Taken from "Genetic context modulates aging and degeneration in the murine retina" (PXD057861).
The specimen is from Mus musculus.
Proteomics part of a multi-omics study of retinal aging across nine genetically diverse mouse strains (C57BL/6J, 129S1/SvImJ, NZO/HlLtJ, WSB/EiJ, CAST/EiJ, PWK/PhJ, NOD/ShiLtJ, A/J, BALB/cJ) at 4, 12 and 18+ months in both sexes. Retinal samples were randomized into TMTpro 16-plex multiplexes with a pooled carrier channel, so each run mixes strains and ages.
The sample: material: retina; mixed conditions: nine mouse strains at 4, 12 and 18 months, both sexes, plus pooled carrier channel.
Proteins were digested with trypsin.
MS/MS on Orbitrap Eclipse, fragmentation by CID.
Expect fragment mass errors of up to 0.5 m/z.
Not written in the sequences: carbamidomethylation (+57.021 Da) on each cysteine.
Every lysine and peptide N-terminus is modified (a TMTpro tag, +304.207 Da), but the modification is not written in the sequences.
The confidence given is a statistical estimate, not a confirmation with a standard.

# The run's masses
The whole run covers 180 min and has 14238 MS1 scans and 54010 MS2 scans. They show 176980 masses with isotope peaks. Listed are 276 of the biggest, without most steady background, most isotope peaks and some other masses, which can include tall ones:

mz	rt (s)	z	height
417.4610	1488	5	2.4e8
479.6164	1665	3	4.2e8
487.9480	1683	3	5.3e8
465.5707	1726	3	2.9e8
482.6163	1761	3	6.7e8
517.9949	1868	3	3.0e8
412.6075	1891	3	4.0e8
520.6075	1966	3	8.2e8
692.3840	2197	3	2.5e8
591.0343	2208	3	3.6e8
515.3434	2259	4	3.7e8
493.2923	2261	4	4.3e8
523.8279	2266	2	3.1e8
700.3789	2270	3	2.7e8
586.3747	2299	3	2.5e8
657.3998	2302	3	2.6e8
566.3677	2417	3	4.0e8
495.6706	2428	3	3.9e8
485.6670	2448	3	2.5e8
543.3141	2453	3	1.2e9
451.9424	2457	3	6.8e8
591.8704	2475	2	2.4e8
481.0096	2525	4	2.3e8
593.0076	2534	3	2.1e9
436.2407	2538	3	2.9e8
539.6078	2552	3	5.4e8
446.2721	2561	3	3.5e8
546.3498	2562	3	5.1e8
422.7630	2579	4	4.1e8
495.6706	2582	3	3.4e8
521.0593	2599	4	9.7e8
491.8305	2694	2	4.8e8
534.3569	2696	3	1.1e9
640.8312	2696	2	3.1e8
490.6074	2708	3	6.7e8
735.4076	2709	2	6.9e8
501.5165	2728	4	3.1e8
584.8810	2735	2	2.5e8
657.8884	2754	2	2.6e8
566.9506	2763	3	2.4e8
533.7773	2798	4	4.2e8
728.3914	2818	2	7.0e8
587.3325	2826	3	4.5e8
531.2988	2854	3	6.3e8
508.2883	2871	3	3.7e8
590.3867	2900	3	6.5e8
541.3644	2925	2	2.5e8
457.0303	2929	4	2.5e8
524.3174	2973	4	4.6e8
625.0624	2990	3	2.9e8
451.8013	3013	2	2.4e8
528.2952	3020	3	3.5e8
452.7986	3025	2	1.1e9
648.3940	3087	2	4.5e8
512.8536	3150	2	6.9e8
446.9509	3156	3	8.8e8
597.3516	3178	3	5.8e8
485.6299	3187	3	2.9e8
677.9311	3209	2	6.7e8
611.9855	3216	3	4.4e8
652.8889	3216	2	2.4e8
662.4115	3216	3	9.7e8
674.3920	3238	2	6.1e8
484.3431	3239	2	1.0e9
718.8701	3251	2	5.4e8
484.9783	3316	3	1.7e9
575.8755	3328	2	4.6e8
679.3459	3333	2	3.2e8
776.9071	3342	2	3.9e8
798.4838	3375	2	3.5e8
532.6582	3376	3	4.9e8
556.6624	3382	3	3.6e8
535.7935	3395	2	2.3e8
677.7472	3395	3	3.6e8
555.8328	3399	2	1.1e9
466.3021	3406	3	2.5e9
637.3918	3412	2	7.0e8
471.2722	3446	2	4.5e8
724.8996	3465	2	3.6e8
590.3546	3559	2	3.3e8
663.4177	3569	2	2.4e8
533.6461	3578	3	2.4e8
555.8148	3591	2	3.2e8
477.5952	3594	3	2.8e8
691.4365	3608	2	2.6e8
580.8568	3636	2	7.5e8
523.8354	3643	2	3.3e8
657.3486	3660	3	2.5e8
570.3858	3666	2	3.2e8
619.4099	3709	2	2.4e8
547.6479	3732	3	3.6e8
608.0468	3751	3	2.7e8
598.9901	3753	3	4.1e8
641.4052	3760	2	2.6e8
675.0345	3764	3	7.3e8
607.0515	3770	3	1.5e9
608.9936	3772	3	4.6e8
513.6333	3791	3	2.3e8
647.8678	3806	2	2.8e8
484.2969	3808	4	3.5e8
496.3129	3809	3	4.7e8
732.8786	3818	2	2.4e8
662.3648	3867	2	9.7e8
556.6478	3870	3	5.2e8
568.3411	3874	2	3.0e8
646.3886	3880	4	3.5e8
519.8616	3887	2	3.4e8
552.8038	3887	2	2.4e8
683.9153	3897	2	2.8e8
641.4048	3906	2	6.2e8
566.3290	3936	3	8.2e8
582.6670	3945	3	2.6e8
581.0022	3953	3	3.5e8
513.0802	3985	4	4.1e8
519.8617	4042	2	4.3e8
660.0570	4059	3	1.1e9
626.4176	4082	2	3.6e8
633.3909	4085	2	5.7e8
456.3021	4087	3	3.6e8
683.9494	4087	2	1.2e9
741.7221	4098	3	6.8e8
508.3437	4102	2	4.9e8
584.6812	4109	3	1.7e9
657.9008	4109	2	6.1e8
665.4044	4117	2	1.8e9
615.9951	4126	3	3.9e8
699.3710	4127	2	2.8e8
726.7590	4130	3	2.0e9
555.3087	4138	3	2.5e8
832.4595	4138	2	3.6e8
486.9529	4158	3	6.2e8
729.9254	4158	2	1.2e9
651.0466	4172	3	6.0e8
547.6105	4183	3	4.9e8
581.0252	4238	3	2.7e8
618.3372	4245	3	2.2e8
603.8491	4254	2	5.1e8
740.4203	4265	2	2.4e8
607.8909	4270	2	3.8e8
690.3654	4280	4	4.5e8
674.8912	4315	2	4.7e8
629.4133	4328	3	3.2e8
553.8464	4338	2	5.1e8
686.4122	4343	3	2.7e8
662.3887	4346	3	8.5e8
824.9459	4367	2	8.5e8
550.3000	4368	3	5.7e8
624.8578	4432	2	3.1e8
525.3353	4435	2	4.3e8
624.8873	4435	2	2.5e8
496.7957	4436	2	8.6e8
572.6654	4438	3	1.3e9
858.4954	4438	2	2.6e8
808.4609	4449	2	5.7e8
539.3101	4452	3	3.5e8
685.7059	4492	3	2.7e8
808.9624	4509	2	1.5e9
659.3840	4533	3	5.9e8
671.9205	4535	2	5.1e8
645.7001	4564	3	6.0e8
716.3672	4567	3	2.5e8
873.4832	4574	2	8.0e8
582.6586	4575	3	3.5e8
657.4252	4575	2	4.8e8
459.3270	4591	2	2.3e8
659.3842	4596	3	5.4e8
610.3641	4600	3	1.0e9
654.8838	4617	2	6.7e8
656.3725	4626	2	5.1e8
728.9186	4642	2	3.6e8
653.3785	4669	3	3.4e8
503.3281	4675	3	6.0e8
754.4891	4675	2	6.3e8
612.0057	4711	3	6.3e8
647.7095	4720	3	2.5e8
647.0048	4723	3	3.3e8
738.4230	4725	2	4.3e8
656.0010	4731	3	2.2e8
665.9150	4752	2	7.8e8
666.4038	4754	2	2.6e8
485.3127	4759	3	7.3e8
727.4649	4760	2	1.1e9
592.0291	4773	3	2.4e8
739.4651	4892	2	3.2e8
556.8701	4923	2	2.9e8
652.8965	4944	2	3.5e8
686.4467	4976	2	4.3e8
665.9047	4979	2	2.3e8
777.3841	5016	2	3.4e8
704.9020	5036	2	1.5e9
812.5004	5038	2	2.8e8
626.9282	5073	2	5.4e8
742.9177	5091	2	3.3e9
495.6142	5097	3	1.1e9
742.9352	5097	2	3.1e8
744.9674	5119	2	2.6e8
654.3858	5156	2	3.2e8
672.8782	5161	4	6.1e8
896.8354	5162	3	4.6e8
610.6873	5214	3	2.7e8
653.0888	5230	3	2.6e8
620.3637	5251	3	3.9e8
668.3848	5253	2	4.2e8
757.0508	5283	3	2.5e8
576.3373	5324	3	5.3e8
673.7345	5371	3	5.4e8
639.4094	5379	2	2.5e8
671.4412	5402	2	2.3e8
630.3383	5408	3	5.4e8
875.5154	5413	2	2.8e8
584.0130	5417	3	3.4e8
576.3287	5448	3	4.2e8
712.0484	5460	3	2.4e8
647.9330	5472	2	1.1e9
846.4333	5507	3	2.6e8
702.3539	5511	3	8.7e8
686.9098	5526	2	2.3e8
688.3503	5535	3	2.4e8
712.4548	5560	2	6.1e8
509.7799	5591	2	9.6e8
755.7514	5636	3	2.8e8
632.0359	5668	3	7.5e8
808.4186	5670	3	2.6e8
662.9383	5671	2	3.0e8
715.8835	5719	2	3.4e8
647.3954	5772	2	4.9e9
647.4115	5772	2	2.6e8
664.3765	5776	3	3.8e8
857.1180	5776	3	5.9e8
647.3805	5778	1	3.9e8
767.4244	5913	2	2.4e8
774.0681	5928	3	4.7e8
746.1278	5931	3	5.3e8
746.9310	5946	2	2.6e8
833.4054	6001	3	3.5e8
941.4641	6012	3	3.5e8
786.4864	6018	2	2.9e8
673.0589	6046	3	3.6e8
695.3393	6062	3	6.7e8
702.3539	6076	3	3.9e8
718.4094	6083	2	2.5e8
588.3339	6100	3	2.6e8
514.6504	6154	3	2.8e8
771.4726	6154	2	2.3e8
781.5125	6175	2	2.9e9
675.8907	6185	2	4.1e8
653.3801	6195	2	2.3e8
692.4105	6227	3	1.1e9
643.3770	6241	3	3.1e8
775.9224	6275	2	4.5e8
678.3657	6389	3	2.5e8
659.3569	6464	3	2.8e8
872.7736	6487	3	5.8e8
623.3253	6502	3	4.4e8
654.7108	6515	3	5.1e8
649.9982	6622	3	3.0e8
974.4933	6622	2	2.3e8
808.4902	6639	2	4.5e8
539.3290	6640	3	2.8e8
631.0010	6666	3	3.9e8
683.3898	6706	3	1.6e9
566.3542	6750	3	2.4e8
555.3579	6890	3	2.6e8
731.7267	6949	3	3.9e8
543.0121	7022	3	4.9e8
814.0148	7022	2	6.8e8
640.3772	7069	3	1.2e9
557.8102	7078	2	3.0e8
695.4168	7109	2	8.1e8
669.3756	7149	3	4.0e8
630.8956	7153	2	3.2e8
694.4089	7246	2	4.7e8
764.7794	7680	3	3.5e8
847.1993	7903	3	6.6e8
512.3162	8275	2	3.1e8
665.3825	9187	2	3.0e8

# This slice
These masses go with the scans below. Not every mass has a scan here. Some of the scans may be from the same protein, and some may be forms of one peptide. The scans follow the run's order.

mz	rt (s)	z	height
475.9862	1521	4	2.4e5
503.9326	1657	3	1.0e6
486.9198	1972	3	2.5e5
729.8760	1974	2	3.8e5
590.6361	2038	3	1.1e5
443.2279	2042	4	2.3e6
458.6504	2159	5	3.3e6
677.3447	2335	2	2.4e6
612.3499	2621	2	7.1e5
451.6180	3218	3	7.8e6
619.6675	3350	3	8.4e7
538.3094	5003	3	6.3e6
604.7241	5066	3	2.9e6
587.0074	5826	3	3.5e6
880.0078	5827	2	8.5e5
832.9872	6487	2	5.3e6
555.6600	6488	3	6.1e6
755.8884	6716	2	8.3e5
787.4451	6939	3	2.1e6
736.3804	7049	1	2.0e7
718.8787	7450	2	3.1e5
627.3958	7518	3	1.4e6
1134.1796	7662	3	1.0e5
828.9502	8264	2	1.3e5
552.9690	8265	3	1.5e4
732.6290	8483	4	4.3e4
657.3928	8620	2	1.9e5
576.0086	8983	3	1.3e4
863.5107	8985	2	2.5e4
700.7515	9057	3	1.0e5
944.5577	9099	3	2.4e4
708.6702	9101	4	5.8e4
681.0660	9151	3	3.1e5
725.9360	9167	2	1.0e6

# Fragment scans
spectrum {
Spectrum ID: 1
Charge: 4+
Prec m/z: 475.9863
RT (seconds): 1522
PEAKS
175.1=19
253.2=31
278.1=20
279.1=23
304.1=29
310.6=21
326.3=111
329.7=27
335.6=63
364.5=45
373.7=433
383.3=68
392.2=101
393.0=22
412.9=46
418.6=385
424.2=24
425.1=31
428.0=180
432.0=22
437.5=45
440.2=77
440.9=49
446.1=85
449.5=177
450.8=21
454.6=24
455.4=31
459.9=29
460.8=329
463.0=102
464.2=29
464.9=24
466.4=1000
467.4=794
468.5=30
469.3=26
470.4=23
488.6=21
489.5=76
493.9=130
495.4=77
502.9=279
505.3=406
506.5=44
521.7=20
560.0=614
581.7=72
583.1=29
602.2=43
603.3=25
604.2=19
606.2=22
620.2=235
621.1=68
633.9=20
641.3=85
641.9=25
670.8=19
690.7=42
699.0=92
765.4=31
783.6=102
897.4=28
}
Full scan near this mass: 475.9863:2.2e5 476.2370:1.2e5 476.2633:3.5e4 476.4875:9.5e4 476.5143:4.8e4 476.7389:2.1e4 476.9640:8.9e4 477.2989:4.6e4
Ions assigned:
| m/z | ion |
|---|---|
| 418.6 | y3 |
| 505.3 | y4 |
| 620.2 | y5 |
| 783.6 | y6 |
| 392.2 | y6²⁺ |
| 897.4 | y7 |
| 449.5 | y7²⁺ |
| 463.0 | y11³⁺ |
| 502.9 | b6²⁺ |
| 560.0 | b7²⁺ |
| 373.7 | b7³⁺ |
| 641.3 | b8²⁺ |
| 428.0 | b8³⁺ |
| 699.0 | b9²⁺ |
| 466.4 | b9³⁺ |
| 493.9 | b6-H2O²⁺ |
| 506.5 | y4+i |
| 621.1 | y5+i |
Rank 1: NPHHTLNYDSNER
Confidence in the match: firm
Alternative assignments: none
From: A-kinase anchor protein SPHKAP (Sphkap, Q6NSW3)

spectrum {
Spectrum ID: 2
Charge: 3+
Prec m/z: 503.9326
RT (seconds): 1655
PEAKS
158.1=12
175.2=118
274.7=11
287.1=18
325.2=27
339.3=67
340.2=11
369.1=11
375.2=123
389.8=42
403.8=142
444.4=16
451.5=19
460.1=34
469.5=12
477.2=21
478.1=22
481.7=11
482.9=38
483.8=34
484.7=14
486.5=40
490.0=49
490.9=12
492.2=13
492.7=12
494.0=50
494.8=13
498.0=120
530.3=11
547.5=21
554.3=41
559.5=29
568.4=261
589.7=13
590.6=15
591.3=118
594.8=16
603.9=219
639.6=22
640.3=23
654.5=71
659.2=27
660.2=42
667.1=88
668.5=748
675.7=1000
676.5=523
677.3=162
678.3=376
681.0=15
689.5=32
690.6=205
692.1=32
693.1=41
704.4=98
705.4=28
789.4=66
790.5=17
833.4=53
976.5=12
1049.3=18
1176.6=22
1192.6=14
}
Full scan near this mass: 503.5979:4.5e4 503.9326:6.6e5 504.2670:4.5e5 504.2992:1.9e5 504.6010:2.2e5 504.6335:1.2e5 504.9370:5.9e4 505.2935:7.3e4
Ions assigned:
| m/z | ion |
|---|---|
| 175.2 | y1 |
| 375.2 | y3 |
| 591.3 | y5 |
| 704.4 | y6 |
| 833.4 | y7 |
| 339.3 | b3²⁺ |
| 403.8 | b4²⁺ |
| 460.1 | b5²⁺ |
| 568.4 | b7²⁺ |
| 603.9 | b8²⁺ |
| 668.5 | b9²⁺ |
| 789.4 | b4-NH3 |
| 498.0 | prec-H2O³⁺ |
| 705.4 | y6+i |
| 790.5 | b4-NH3+i |
Rank 1: RSEELSEAER
Confidence in the match: firm
Alternative assignments: none
From: Cytoglobin (Cygb, Q9CX80)

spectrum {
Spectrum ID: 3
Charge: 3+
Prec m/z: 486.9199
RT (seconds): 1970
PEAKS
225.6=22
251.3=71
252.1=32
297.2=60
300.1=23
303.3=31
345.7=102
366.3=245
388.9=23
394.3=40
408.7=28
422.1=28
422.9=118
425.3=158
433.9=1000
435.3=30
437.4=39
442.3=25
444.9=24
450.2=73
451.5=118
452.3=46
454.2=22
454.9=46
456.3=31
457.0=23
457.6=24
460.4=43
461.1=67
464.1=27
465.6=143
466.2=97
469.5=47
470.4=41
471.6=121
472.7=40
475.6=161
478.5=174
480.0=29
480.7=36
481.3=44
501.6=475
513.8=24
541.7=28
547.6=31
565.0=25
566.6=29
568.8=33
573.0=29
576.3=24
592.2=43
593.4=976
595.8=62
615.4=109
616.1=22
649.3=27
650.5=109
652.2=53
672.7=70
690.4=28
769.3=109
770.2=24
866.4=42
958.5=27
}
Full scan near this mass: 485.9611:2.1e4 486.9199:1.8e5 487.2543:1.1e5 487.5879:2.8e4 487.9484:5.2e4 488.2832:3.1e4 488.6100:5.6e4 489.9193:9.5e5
Ions assigned:
| m/z | ion |
|---|---|
| 303.3 | y3 |
| 501.6 | y5 |
| 615.4 | y6 |
| 866.4 | y9 |
| 433.9 | y9²⁺ |
| 513.8 | y10²⁺ |
| 593.4 | b3 |
| 690.4 | b4 |
| 345.7 | b4²⁺ |
| 422.9 | b6²⁺ |
| 958.5 | b7 |
| 769.3 | y8 or b5-H2O |
Rank 1: AGCPPGNPTAGR
Confidence in the match: firm
Alternative assignments: none
From: Tryptophan--tRNA ligase, cytoplasmic (Wars1, P32921)

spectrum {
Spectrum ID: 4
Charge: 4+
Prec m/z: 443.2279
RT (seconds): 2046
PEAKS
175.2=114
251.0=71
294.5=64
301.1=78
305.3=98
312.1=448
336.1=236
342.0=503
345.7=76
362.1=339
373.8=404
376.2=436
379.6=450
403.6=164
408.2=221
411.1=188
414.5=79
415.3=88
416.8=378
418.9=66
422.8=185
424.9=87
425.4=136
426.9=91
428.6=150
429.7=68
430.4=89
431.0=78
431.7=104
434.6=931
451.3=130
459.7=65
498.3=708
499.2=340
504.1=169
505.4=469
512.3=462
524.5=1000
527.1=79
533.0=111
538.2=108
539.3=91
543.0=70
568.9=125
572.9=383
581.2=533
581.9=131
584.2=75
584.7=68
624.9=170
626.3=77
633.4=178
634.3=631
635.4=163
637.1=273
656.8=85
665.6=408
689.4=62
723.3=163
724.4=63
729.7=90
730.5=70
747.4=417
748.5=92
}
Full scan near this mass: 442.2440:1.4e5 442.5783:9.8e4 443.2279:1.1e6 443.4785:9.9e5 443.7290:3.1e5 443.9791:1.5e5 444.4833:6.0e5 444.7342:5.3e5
Ions assigned:
| m/z | ion |
|---|---|
| 175.2 | y1 |
| 312.1 | y2 |
| 498.3 | y4 |
| 626.3 | y5 |
| 723.3 | y6 |
| 362.1 | y6²⁺ |
| 512.3 | y8²⁺ |
| 342.0 | y8³⁺ |
| 568.9 | y9²⁺ |
| 379.6 | y9³⁺ |
| 633.4 | y10²⁺ |
| 422.8 | y10³⁺ |
| 376.2 | b1 |
| 634.3 | b3 |
| 747.4 | b4 |
| 524.5 | b6²⁺ |
| 572.9 | b7²⁺ |
| 637.1 | b8²⁺ |
| 665.6 | b9²⁺ |
| 635.4 | b3+i |
| 724.4 | y6+i |
| 748.5 | b4+i |
Rank 1: AEELHYPQGEHR
Confidence in the match: firm
Alternative assignments: none
From: Reticulocalbin-2 (Rcn2, Q8BP92)

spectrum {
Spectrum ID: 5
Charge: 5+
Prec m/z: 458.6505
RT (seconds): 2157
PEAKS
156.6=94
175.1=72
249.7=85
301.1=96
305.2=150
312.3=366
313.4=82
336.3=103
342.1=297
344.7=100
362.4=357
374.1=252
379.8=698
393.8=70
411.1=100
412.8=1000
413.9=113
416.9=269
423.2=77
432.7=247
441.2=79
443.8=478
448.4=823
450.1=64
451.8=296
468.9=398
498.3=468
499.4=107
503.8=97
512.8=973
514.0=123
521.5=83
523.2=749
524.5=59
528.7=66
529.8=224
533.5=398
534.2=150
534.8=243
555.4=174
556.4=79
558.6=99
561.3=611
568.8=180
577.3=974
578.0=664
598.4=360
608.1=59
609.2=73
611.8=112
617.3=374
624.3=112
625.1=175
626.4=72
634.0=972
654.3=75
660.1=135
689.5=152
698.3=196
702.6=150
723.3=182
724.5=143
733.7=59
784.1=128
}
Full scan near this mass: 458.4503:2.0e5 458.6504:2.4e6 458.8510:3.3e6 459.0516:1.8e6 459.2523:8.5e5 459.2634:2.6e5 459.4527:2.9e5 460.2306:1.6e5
Relative to scan 4, the neutral mass is about 519.33 Da heavier. Recurring here: scan 4's y2, y4, y5, y6, y6²⁺, y8³⁺, y9²⁺ and y9³⁺. Moved by the same mass, divided by the ion's charge: that scan's b6²⁺ to 784.1 (b8²⁺ here).
Ions assigned:
| m/z | ion |
|---|---|
| 175.1 | y1 |
| 312.3 | y2 |
| 156.6 | y2²⁺ |
| 441.2 | y3 |
| 498.3 | y4 |
| 249.7 | y4²⁺ |
| 626.4 | y5 |
| 723.3 | y6 |
| 362.4 | y6²⁺ |
| 443.8 | y7²⁺ |
| 342.1 | y8³⁺ |
| 568.8 | y9²⁺ |
| 379.8 | y9³⁺ |
| 698.3 | y11²⁺ |
| 733.7 | y12²⁺ |
| 412.8 | b2²⁺ |
| 448.4 | b3²⁺ |
| 577.3 | b5²⁺ |
| 702.6 | b7²⁺ |
| 468.9 | b7³⁺ |
| 784.1 | b8²⁺ |
| 523.2 | b8³⁺ |
| 598.4 | b10³⁺ |
| 617.3 | b11³⁺ |
| 423.2 | y3-H2O |
| 609.2 | y5-NH3 |
| 499.4 | y4+i |
Rank 1: SKAEELHYPQGEHR
Confidence in the match: firm
Alternative assignments: none
From: Reticulocalbin-2 (Rcn2, Q8BP92)

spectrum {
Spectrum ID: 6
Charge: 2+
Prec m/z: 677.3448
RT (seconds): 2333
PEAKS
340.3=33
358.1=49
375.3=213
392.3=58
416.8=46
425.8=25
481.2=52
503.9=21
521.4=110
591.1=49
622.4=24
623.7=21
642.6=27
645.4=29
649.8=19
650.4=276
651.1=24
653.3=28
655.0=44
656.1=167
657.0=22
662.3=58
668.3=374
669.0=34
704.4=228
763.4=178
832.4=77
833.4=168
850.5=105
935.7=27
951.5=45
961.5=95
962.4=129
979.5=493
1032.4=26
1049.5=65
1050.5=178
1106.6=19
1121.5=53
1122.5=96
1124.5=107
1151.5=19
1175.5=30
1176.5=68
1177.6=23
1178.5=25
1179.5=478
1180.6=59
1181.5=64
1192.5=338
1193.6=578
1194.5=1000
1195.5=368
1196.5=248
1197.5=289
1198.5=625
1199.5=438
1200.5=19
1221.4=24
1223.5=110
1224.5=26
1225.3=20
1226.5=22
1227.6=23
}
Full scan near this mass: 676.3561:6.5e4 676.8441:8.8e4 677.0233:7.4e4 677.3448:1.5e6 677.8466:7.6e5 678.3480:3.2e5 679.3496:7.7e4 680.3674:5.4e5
Against scan 2, the neutral mass is about 156.10 Da lighter. Recurring here: scan 2's y3, y6 and y7.
Ions assigned:
| m/z | ion |
|---|---|
| 375.3 | y3 |
| 704.4 | y6 |
| 833.4 | y7 |
| 962.4 | y8 |
| 392.3 | b1 |
| 521.4 | b2 |
| 650.4 | b3 |
| 763.4 | b4 |
| 850.5 | b5 |
| 979.5 | b6 |
| 1050.5 | b7 |
| 1179.5 | b8 |
| 832.4 | b5-H2O |
| 961.5 | b6-H2O |
| 622.4 | a3 |
| 951.5 | a6 |
| 668.3 | prec-H2O²⁺ |
| 1180.6 | b8+i |
Rank 1: SEELSEAER
Confidence in the match: firm
Alternative assignments: none
From: Cytoglobin (Cygb, Q9CX80)

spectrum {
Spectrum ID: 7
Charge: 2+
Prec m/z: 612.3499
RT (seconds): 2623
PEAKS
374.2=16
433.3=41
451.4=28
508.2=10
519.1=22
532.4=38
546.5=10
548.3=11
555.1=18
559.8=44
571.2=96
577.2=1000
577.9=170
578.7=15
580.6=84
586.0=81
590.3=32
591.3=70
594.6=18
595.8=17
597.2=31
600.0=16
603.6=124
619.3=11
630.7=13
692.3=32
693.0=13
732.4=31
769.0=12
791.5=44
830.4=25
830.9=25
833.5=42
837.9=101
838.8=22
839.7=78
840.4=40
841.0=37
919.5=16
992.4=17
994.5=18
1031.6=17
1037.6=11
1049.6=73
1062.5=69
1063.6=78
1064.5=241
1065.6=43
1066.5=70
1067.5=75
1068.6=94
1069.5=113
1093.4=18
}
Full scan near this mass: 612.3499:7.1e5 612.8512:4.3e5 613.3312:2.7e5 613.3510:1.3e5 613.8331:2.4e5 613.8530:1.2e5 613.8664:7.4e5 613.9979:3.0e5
Ions assigned:
| m/z | ion |
|---|---|
| 791.5 | y7 |
| 433.3 | b1 |
| 532.4 | b2 |
| 732.4 | b4 |
| 833.5 | b5 |
| 1049.6 | b7 |
| 603.6 | prec-H2O²⁺ |
Rank 1: QVSLTSER
Confidence in the match: good
Alternative assignments: none
From: Retinitis pigmentosa 1-like 1 protein (Rp1l1, Q8CGM2)

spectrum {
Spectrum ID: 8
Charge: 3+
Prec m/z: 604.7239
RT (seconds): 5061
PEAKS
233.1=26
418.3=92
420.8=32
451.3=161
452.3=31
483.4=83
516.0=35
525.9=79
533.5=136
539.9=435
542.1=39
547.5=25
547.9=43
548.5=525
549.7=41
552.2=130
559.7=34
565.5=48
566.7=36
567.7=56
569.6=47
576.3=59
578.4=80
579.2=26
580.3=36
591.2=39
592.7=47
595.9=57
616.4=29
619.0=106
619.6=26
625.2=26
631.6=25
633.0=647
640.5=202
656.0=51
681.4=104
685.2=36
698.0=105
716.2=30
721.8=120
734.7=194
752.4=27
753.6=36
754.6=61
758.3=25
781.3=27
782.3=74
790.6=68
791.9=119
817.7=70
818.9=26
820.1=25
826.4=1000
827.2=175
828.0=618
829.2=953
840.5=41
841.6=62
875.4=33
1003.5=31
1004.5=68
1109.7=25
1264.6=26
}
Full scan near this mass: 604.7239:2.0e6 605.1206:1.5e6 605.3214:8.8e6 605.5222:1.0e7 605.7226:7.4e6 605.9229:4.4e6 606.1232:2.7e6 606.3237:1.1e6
Ions assigned:
| m/z | ion |
|---|---|
| 451.3 | y1 |
| 548.5 | y2 |
| 734.7 | y3 |
| 640.5 | y5²⁺ |
| 698.0 | y6²⁺ |
| 418.3 | b1 |
| 533.5 | b2 |
| 483.4 | b3²⁺ |
| 539.9 | b4²⁺ |
| 633.0 | b5²⁺ |
| 681.4 | b6²⁺ |
| 452.3 | y1+i |
| 549.7 | y2+i |
Rank 1: IDKIWPK
Confidence in the match: tentative
Alternative assignments: LDKIWPK [tentative]
From: Plasma membrane calcium-transporting ATPase 1 (Atp2b1, G5E829) (or a close relative)

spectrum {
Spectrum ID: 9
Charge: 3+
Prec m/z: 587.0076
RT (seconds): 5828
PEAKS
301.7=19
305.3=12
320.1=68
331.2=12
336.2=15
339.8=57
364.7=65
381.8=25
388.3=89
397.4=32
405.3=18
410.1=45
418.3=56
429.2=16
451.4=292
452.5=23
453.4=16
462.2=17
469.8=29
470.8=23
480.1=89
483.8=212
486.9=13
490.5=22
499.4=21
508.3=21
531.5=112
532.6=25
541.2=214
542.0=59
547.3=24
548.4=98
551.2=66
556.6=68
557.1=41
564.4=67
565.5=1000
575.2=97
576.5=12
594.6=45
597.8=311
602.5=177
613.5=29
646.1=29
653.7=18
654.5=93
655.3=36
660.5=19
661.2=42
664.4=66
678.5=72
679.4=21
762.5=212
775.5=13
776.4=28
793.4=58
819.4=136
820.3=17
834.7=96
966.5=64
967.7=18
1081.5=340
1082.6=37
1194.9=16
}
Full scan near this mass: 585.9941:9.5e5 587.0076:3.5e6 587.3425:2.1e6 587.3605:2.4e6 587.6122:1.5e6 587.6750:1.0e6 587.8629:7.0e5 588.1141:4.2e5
Ions assigned:
| m/z | ion |
|---|---|
| 451.4 | y1 |
| 565.5 | y2 |
| 678.5 | y3 |
| 339.8 | y3²⁺ |
| 793.4 | y4 |
| 397.4 | y4²⁺ |
| 499.4 | y6²⁺ |
| 418.3 | b1 |
| 531.5 | b2 |
| 602.5 | b3 |
| 762.5 | b4 |
| 819.4 | b5 |
| 966.5 | b6 |
| 483.8 | b6²⁺ |
| 1081.5 | b7 |
| 541.2 | b7²⁺ |
| 597.8 | b8²⁺ |
| 547.3 | y2-H2O |
| 548.4 | y2-NH3 |
| 452.5 | y1+i |
| 532.6 | b2+i |
| 679.4 | y3+i |
| 820.3 | b5+i |
| 967.7 | b6+i |
| 1082.6 | b7+i |
Rank 1: IIACGFDINK
Confidence in the match: firm
Alternative assignments: none
From: Tryptophan--tRNA ligase, cytoplasmic (Wars1, P32921)

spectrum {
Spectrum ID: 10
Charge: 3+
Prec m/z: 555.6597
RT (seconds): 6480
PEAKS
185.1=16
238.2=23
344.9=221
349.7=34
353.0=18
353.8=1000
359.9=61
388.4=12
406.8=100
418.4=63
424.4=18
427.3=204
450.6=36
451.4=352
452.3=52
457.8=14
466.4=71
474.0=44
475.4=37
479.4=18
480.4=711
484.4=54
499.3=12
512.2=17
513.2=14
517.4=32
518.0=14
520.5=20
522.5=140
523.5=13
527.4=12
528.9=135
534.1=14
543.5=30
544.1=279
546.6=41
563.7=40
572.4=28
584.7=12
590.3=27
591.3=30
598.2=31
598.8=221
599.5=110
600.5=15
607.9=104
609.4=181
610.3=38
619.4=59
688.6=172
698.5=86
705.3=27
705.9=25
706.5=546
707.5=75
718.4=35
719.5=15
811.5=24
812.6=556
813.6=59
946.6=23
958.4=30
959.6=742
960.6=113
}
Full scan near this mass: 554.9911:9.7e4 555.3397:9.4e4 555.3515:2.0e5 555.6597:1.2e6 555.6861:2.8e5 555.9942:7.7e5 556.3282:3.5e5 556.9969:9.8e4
Ions assigned:
| m/z | ion |
|---|---|
| 451.4 | y1 |
| 522.5 | y2 |
| 609.4 | y3 |
| 706.5 | y4 |
| 353.8 | y4²⁺ |
| 427.3 | y5²⁺ |
| 484.4 | y6²⁺ |
| 599.5 | b2 |
| 698.5 | b3 |
| 812.6 | b4 |
| 406.8 | b4²⁺ |
| 959.6 | b5 |
| 480.4 | b5²⁺ |
| 528.9 | b6²⁺ |
| 572.4 | b7²⁺ |
| 344.9 | y4-H2O²⁺ |
| 418.4 | y5-H2O²⁺ |
| 475.4 | y6-H2O²⁺ |
| 523.5 | y2+i |
| 600.5 | b2+i |
| 610.3 | y3+i |
| 707.5 | y4+i |
| 813.6 | b4+i |
| 960.6 | b5+i |
Rank 1: FFVNFPSAK
Confidence in the match: firm
Alternative assignments: none
From: Cytoglobin (Cygb, Q9CX80)

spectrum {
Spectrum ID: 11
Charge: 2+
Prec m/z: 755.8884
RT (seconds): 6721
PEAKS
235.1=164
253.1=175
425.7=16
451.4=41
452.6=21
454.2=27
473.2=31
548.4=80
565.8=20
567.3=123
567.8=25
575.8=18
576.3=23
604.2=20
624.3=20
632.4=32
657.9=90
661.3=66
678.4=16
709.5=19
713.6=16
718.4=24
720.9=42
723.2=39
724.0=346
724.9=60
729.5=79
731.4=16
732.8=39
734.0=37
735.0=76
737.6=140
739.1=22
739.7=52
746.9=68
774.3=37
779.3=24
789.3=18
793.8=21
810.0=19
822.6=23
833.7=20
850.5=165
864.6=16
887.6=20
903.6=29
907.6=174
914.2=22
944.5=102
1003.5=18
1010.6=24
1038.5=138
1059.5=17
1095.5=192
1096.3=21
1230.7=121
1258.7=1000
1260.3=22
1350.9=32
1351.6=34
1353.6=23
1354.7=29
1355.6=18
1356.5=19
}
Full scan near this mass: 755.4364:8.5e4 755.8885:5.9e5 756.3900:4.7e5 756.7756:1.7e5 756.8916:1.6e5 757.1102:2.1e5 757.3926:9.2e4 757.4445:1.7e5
Ions assigned:
| m/z | ion |
|---|---|
| 253.1 | y2 |
| 473.2 | y4 |
| 661.3 | y6 |
| 774.3 | y7 |
| 944.5 | y9 |
| 567.3 | b2 |
| 624.3 | b3 |
| 737.6 | b4 |
| 850.5 | b5 |
| 907.6 | b6 |
| 1038.5 | b7 |
| 1095.5 | b8 |
| 1258.7 | b9 |
| 235.1 | y2-H2O |
| 1010.6 | a7 |
| 746.9 | prec-H2O²⁺ |
| 1096.3 | b8+i |
Rank 1: FDGILGMGYPH
Confidence in the match: firm
Alternative assignments: none
From: Cathepsin D (Ctsd, P18242)

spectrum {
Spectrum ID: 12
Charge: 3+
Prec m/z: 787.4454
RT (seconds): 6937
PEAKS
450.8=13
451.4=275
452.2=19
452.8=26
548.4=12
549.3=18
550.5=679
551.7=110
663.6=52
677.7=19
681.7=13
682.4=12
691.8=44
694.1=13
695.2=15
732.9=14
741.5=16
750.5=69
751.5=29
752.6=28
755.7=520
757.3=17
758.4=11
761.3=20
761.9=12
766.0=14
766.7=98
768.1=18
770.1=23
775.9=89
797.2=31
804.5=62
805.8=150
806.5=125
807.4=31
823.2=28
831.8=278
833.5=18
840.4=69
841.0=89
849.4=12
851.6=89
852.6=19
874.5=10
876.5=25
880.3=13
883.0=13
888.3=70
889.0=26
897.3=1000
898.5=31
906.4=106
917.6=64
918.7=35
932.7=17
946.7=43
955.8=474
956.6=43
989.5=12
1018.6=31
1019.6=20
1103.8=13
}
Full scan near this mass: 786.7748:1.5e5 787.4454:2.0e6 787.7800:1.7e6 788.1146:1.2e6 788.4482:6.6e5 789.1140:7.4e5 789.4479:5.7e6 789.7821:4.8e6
Ions assigned:
| m/z | ion |
|---|---|
| 451.4 | y1 |
| 550.5 | y2 |
| 750.5 | y4 |
| 851.6 | y5 |
| 804.5 | b5 |
| 917.6 | b6 |
| 1018.6 | b7 |
| 755.7 | b11²⁺ |
| 805.8 | b12²⁺ |
| 906.4 | b14²⁺ |
| 955.8 | b15²⁺ |
| 897.3 | b14-H2O²⁺ |
| 946.7 | b15-H2O²⁺ |
| 452.2 | y1+i |
| 551.7 | y2+i |
| 751.5 | y4+i |
| 852.6 | y5+i |
| 918.7 | b6+i |
| 1019.6 | b7+i |
Rank 1: ASDIILTDDNFTSIVK
Confidence in the match: firm
Alternative assignments: none
From: Plasma membrane calcium-transporting ATPase 1 (Atp2b1, G5E829) (or a close relative)

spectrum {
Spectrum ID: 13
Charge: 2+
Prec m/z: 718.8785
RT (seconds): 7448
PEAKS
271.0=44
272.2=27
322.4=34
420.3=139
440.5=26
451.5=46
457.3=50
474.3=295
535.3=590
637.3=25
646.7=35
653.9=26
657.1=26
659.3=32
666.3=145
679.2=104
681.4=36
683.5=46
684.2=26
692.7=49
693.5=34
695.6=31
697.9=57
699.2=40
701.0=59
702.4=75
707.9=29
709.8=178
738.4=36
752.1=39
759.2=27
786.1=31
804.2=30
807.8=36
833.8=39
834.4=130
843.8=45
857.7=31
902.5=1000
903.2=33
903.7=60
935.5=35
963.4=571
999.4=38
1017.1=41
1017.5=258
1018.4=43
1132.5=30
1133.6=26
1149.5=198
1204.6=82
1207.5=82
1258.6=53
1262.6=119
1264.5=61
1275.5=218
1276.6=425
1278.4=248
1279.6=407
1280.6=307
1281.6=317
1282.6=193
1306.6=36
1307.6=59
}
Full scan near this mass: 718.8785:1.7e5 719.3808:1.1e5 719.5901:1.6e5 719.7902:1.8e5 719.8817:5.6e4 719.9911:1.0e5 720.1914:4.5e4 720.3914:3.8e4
Ions assigned:
| m/z | ion |
|---|---|
| 474.3 | y3 |
| 902.5 | y6 |
| 1017.5 | y7 |
| 420.3 | b1 |
| 535.3 | b2 |
| 834.4 | b4 |
| 963.4 | b5 |
| 1149.5 | b6 |
| 1262.6 | b7 |
| 457.3 | y3-NH3 |
| 999.4 | y7-H2O |
| 935.5 | a5 |
| 709.8 | prec-H2O²⁺ |
| 1018.4 | y7+i |
Rank 1: DDWLEWLR
Confidence in the match: firm
Alternative assignments: none
From: Serine/threonine-protein kinase mTOR (Mtor, Q9JLN9)

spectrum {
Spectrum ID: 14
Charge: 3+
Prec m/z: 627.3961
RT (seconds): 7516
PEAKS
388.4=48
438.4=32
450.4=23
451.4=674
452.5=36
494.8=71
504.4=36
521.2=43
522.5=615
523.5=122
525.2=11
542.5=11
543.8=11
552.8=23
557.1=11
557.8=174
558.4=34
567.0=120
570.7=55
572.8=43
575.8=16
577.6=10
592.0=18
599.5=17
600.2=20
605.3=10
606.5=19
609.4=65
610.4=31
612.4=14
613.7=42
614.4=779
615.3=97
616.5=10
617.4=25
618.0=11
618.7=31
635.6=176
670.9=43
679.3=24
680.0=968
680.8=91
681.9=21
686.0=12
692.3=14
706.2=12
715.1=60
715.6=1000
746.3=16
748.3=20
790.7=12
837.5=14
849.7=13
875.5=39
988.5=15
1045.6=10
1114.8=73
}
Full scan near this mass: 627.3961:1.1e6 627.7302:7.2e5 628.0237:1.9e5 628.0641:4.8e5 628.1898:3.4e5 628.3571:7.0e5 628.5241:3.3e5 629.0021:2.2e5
Ions assigned:
| m/z | ion |
|---|---|
| 451.4 | y1 |
| 522.5 | y2 |
| 635.6 | y3 |
| 875.5 | b5 |
| 567.0 | b8²⁺ |
| 680.0 | b10²⁺ |
| 715.6 | b11²⁺ |
| 504.4 | y2-H2O |
| 617.4 | y3-H2O |
| 1114.8 | b8-H2O |
| 557.8 | b8-H2O²⁺ |
| 614.4 | b9-H2O²⁺ |
| 452.5 | y1+i |
Rank 1: QSILELGSLLAK
Confidence in the match: firm
Alternative assignments: none
From: 26S proteasome non-ATPase regulatory subunit 11 (Psmd11, Q8BG32)

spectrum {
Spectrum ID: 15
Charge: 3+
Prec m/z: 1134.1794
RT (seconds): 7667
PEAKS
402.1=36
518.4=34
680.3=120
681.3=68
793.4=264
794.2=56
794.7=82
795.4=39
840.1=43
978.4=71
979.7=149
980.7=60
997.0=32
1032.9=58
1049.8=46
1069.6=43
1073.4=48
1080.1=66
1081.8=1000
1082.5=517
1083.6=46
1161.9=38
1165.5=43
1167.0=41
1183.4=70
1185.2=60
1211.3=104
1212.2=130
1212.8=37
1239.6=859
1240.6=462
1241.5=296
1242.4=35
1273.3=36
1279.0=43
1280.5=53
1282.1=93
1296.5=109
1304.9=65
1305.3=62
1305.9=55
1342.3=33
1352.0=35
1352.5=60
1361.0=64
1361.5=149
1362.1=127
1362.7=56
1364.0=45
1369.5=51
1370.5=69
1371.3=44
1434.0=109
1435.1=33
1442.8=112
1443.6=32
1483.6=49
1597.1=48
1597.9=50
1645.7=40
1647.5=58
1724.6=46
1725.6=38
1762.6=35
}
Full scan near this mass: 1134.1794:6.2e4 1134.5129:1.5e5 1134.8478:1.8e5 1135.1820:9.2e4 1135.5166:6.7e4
Ions assigned:
| m/z | ion |
|---|---|
| 402.1 | y3 |
| 680.3 | y5 |
| 793.4 | y6 |
| 979.7 | y7 |
| 1165.5 | y9 |
| 1280.5 | y10 |
| 1724.6 | y13 |
| 1032.9 | y16²⁺ |
| 1081.8 | y17²⁺ |
| 1212.2 | y19²⁺ |
| 1342.3 | y21²⁺ |
| 978.4 | b7 |
| 1239.6 | b9 |
| 1304.9 | b20²⁺ |
| 1361.5 | b21²⁺ |
| 1442.8 | b22²⁺ |
| 1167.0 | b18-H2O²⁺ |
| 1434.0 | y23²⁺ or b22-H2O²⁺ |
| 681.3 | y5+i |
| 794.2 | y6+i |
| 980.7 | y7+i |
| 1240.6 | b9+i |
| 1725.6 | y13+i |
Rank 1: AASPSEMTCPPGWEWEDDAWIYDINR
Confidence in the match: firm
Alternative assignments: none
From: Myoferlin (Myof, Q69ZN7)

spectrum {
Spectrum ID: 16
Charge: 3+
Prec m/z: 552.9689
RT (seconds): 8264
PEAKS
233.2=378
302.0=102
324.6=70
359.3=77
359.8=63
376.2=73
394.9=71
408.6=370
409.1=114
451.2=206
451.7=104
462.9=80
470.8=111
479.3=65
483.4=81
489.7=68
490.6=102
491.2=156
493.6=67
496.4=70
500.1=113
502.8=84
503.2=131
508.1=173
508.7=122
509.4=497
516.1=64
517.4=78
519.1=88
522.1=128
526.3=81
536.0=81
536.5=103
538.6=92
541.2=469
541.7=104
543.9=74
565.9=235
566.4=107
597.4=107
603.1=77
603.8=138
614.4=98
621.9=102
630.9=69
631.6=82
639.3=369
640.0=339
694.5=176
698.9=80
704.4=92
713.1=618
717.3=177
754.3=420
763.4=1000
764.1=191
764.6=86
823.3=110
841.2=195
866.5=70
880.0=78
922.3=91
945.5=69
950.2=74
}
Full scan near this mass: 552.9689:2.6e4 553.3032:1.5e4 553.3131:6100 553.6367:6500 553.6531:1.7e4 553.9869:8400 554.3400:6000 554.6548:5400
Ions assigned:
| m/z | ion |
|---|---|
| 233.2 | y2 |
| 841.2 | y7 |
| 376.2 | b1 |
| 603.1 | b3 |
| 717.3 | b4 |
| 945.5 | b6 |
| 565.9 | b8²⁺ |
| 639.3 | b9²⁺ |
| 713.1 | b10²⁺ |
| 763.4 | b11²⁺ |
| 754.3 | b11-H2O²⁺ |
Rank 1: ANINVENAFFTL
Confidence in the match: good
Alternative assignments: none
From: Ras-related protein Rab-8A (Rab8a, P55258)

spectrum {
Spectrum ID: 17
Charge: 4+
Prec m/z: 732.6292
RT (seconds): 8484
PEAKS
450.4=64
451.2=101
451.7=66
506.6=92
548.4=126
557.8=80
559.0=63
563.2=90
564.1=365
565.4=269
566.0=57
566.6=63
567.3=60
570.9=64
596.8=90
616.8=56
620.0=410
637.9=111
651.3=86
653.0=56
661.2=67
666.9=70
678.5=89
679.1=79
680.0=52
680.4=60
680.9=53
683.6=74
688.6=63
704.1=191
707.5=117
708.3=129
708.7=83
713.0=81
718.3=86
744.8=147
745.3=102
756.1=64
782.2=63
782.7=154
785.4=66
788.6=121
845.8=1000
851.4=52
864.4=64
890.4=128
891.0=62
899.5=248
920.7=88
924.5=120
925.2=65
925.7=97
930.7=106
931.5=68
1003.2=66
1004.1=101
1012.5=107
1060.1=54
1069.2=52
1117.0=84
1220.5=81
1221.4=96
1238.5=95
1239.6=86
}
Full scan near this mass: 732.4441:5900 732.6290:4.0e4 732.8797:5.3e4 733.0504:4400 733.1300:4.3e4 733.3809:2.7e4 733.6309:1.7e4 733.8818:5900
Ions assigned:
| m/z | ion |
|---|---|
| 451.2 | y1 |
| 565.4 | y2 |
| 678.5 | y3 |
| 566.0 | y7²⁺ |
| 651.3 | y9²⁺ |
| 845.8 | y12²⁺ |
| 924.5 | y14²⁺ |
| 1238.5 | b7 |
| 620.0 | b7²⁺ |
| 899.5 | b12²⁺ |
| 1012.5 | b14²⁺ |
| 548.4 | y2-NH3 |
| 1220.5 | b7-H2O |
| 890.4 | b12-H2O²⁺ |
| 564.1 | a2 |
| 745.3 | a3 |
| 708.3 | prec-H3PO4⁴⁺ |
| 1239.6 | b7+i |
Rank 1: TWT(ph)FCGTPEYVAPEIILNK
Confidence in the match: tentative
Alternative assignments: TWTFCGT(ph)PEYVAPEIILNK [speculative]; T(ph)WTFCGTPEYVAPEIILNK [speculative]
From: cGMP-dependent protein kinase 1 (Prkg1, P0C605)

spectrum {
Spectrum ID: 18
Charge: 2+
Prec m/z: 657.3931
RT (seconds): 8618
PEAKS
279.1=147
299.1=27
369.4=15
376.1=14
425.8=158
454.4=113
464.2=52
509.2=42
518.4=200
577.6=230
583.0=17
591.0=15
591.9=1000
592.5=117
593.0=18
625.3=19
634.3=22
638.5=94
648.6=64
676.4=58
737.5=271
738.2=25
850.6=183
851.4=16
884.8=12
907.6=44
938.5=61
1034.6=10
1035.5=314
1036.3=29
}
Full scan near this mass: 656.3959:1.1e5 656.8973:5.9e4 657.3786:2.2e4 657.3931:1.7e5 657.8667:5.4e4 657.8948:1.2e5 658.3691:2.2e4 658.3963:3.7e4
Ions assigned: none made
Rank 1: no reliable match

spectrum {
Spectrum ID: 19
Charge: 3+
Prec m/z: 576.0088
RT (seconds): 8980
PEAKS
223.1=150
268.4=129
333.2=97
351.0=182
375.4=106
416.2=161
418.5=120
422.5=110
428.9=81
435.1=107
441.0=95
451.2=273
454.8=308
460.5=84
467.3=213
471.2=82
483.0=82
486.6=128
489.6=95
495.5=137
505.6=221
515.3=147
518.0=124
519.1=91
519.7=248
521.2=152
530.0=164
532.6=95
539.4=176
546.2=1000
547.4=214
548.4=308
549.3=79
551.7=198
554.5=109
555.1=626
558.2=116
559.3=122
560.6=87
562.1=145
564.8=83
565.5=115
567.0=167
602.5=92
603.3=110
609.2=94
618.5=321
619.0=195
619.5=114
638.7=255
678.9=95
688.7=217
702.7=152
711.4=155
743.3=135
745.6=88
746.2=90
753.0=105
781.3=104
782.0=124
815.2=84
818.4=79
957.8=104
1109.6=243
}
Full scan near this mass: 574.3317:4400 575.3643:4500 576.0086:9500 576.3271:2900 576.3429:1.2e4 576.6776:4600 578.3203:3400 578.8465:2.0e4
Ions assigned:
| m/z | ion |
|---|---|
| 223.1 | y2 |
| 351.0 | y3 |
| 521.2 | y5 |
| 618.5 | y6 |
| 818.4 | y8 |
| 745.6 | b4 |
| 454.8 | b5²⁺ |
| 505.6 | b6²⁺ |
| 555.1 | b7²⁺ |
| 603.3 | b8²⁺ |
| 688.7 | b10²⁺ |
| 333.2 | y3-H2O |
| 546.2 | b7-H2O²⁺ |
Rank 1: TLLLYTVPAVQGF
Confidence in the match: good
Alternative assignments: none
From: Serine/threonine-protein kinase mTOR (Mtor, Q9JLN9)

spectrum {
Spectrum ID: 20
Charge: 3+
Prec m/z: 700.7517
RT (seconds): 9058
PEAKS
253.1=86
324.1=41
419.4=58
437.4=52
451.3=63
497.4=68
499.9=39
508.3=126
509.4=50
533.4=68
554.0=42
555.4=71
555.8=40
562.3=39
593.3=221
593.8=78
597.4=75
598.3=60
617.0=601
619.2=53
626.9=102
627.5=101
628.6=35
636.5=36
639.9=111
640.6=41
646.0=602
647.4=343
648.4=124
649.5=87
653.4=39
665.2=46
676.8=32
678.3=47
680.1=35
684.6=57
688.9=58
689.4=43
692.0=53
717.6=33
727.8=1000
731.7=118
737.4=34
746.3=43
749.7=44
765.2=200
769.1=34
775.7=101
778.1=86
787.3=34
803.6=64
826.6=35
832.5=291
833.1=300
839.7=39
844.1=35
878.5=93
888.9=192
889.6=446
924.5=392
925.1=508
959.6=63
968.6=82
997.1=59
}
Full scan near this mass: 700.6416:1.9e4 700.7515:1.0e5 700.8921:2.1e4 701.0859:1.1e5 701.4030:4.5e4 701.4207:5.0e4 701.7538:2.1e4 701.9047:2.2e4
Ions assigned:
| m/z | ion |
|---|---|
| 253.1 | y2 |
| 324.1 | y3 |
| 437.4 | y4 |
| 647.4 | y6 |
| 746.3 | y7 |
| 803.6 | y8 |
| 533.4 | b2 |
| 832.5 | b13²⁺ |
| 888.9 | b14²⁺ |
| 924.5 | b15²⁺ |
| 727.8 | y14²⁺ or b11²⁺ |
| 775.7 | y15-H2O²⁺ or b12²⁺ |
| 648.4 | y6+i |
Rank 1: IDLRPVLGEGVPILASF
Confidence in the match: firm
Alternative assignments: none
From: Cullin-associated NEDD8-dissociated protein 1 (Cand1, Q6ZQ38)

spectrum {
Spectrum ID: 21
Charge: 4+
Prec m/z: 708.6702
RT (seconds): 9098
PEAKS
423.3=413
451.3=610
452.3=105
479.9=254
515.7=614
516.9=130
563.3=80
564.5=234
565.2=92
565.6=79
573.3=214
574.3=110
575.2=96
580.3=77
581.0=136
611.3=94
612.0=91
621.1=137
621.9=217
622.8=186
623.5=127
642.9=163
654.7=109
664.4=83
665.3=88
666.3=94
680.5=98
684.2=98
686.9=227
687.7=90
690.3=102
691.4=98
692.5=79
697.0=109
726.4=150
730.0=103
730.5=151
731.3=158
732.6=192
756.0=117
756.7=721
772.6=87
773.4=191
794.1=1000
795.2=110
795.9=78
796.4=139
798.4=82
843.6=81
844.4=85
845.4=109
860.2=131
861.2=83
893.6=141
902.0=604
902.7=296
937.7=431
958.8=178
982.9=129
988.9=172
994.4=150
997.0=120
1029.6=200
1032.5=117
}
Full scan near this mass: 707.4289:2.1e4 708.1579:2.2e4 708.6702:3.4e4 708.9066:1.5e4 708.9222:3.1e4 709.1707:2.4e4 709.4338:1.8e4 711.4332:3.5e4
Ions assigned:
| m/z | ion |
|---|---|
| 451.3 | y1 |
| 611.3 | y2 |
| 726.4 | y3 |
| 902.0 | y14²⁺ |
| 937.7 | y15²⁺ |
| 994.4 | y16²⁺ |
| 732.6 | b4 |
| 423.3 | b5²⁺ |
| 1029.6 | b7 |
| 997.0 | b17²⁺ |
| 452.3 | y1+i |
Rank 1: TLVNLLAPLNPVLSTAALDCK
Confidence in the match: good
Alternative assignments: none
From: Large ribosomal subunit protein mL65 (Mrps30, Q9D0G0)

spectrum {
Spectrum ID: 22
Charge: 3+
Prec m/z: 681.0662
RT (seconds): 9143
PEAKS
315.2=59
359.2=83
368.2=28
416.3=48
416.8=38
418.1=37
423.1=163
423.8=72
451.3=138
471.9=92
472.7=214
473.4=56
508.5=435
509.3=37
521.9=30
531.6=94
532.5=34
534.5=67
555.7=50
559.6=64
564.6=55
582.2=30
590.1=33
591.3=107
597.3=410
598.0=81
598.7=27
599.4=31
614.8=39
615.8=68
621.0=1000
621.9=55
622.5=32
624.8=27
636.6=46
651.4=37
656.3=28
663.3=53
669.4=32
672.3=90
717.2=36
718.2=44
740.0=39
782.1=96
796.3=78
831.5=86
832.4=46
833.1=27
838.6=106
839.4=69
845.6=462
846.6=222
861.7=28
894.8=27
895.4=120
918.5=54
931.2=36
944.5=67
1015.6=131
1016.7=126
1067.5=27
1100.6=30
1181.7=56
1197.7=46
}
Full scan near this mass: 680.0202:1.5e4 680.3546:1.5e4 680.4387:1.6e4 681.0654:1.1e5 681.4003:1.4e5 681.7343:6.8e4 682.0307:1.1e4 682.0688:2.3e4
Ions assigned:
| m/z | ion |
|---|---|
| 531.6 | b2 |
| 359.2 | b3²⁺ |
| 845.6 | b4 |
| 471.9 | b5²⁺ |
| 1181.7 | b8 |
| 591.3 | b8²⁺ |
| 782.1 | b12²⁺ |
| 838.6 | b13²⁺ |
| 895.4 | b14²⁺ |
| 532.5 | b2+i |
| 846.6 | b4+i |
Rank 1: LIWQPPAAPNGIILAY
Confidence in the match: fair
Alternative assignments: none
From: Protein sidekick-2 (Sdk2, Q6V4S5), if the peptide is right

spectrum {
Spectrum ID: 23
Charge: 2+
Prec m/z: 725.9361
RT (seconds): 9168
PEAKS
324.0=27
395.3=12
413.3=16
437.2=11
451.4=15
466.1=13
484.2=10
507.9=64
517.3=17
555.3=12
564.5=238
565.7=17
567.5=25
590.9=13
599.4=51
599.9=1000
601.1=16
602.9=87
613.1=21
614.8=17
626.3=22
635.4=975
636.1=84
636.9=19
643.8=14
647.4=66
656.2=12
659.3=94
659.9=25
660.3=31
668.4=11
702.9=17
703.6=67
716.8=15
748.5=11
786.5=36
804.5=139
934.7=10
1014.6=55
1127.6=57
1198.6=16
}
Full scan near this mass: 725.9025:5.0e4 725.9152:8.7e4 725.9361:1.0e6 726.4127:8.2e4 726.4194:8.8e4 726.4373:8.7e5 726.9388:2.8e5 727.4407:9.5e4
Ions assigned:
| m/z | ion |
|---|---|
| 324.0 | y3 |
| 647.4 | y6 |
| 703.6 | b3 |
| 804.5 | b4 |
| 1014.6 | b6 |
| 1127.6 | b7 |
| 786.5 | b4-H2O |
Rank 1: LVWTPLLAAY
Confidence in the match: good
Alternative assignments: none
From: Brefeldin A-inhibited guanine nucleotide-exchange protein 2 (Arfgef2, A2A5R2)

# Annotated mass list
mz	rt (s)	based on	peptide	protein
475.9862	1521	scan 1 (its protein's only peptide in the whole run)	NPHHTLNYDSNER	Sphkap (rests on one peptide)
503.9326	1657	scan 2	RSEELSEAER	Cygb
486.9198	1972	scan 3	AGCPPGNPTAGR	Wars1
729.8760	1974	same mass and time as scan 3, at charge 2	AGCPPGNPTAGR	Wars1
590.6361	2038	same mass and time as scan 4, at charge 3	AEELHYPQGEHR	Rcn2
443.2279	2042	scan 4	AEELHYPQGEHR	Rcn2
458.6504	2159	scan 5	SKAEELHYPQGEHR	Rcn2
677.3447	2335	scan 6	SEELSEAER	Cygb
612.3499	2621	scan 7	QVSLTSER	Rp1l1
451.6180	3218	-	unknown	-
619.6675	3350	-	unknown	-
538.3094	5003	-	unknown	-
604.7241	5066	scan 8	IDKIWPK (I or L uncertain)	Atp2b1 (or a close relative)
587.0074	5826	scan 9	IIACGFDINK	Wars1
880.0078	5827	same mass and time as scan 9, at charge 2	IIACGFDINK	Wars1
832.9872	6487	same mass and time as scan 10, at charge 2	FFVNFPSAK	Cygb
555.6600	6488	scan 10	FFVNFPSAK	Cygb
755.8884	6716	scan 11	FDGILGMGYPH	Ctsd
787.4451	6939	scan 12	ASDIILTDDNFTSIVK	Atp2b1 (or a close relative)
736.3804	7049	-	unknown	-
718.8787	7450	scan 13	DDWLEWLR	Mtor
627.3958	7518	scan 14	QSILELGSLLAK	Psmd11
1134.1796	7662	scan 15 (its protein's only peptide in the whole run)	AASPSEMTCPPGWEWEDDAWIYDINR	Myof (rests on one peptide)
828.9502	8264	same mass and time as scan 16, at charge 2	ANINVENAFFTL	Rab8a
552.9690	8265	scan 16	ANINVENAFFTL	Rab8a
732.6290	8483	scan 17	TWT(ph)FCGTPEYVAPEIILNK (site uncertain)	Prkg1
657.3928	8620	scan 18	unknown	-
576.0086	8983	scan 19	TLLLYTVPAVQGF	Mtor
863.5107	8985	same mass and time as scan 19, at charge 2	TLLLYTVPAVQGF	Mtor
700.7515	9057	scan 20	IDLRPVLGEGVPILASF	Cand1
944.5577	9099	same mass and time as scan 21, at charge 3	TLVNLLAPLNPVLSTAALDCK	Mrps30
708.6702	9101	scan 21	TLVNLLAPLNPVLSTAALDCK	Mrps30
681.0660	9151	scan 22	LIWQPPAAPNGIILAY (uncertain)	Sdk2, if the peptide is right
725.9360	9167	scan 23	LVWTPLLAAY	Arfgef2

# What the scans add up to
- Scans 2, 6 and 10: 3 peptides of Cytoglobin (Cygb, Q9CX80). These scans cover residues 15-24 and 49-57 of its 190 residues.
- Scans 3 and 9: 2 peptides of Tryptophan--tRNA ligase, cytoplasmic (Wars1, P32921). These scans cover residues 64-75 and 226-235 of its 481 residues.
- Scans 4 and 5: 2 peptides of Reticulocalbin-2 (Rcn2, Q8BP92). These scans cover residues 26-39 of its 320 residues.
- Scans 8 and 12: 2 peptides of Plasma membrane calcium-transporting ATPase 1 (Atp2b1, G5E829). These scans cover residues 755-761 and 825-840 of its 1220 residues. Each could also come from a close relative.
- Scans 13 and 19: 2 peptides of Serine/threonine-protein kinase mTOR (Mtor, Q9JLN9). These scans cover residues 1278-1285 and 1876-1888 of its 2549 residues.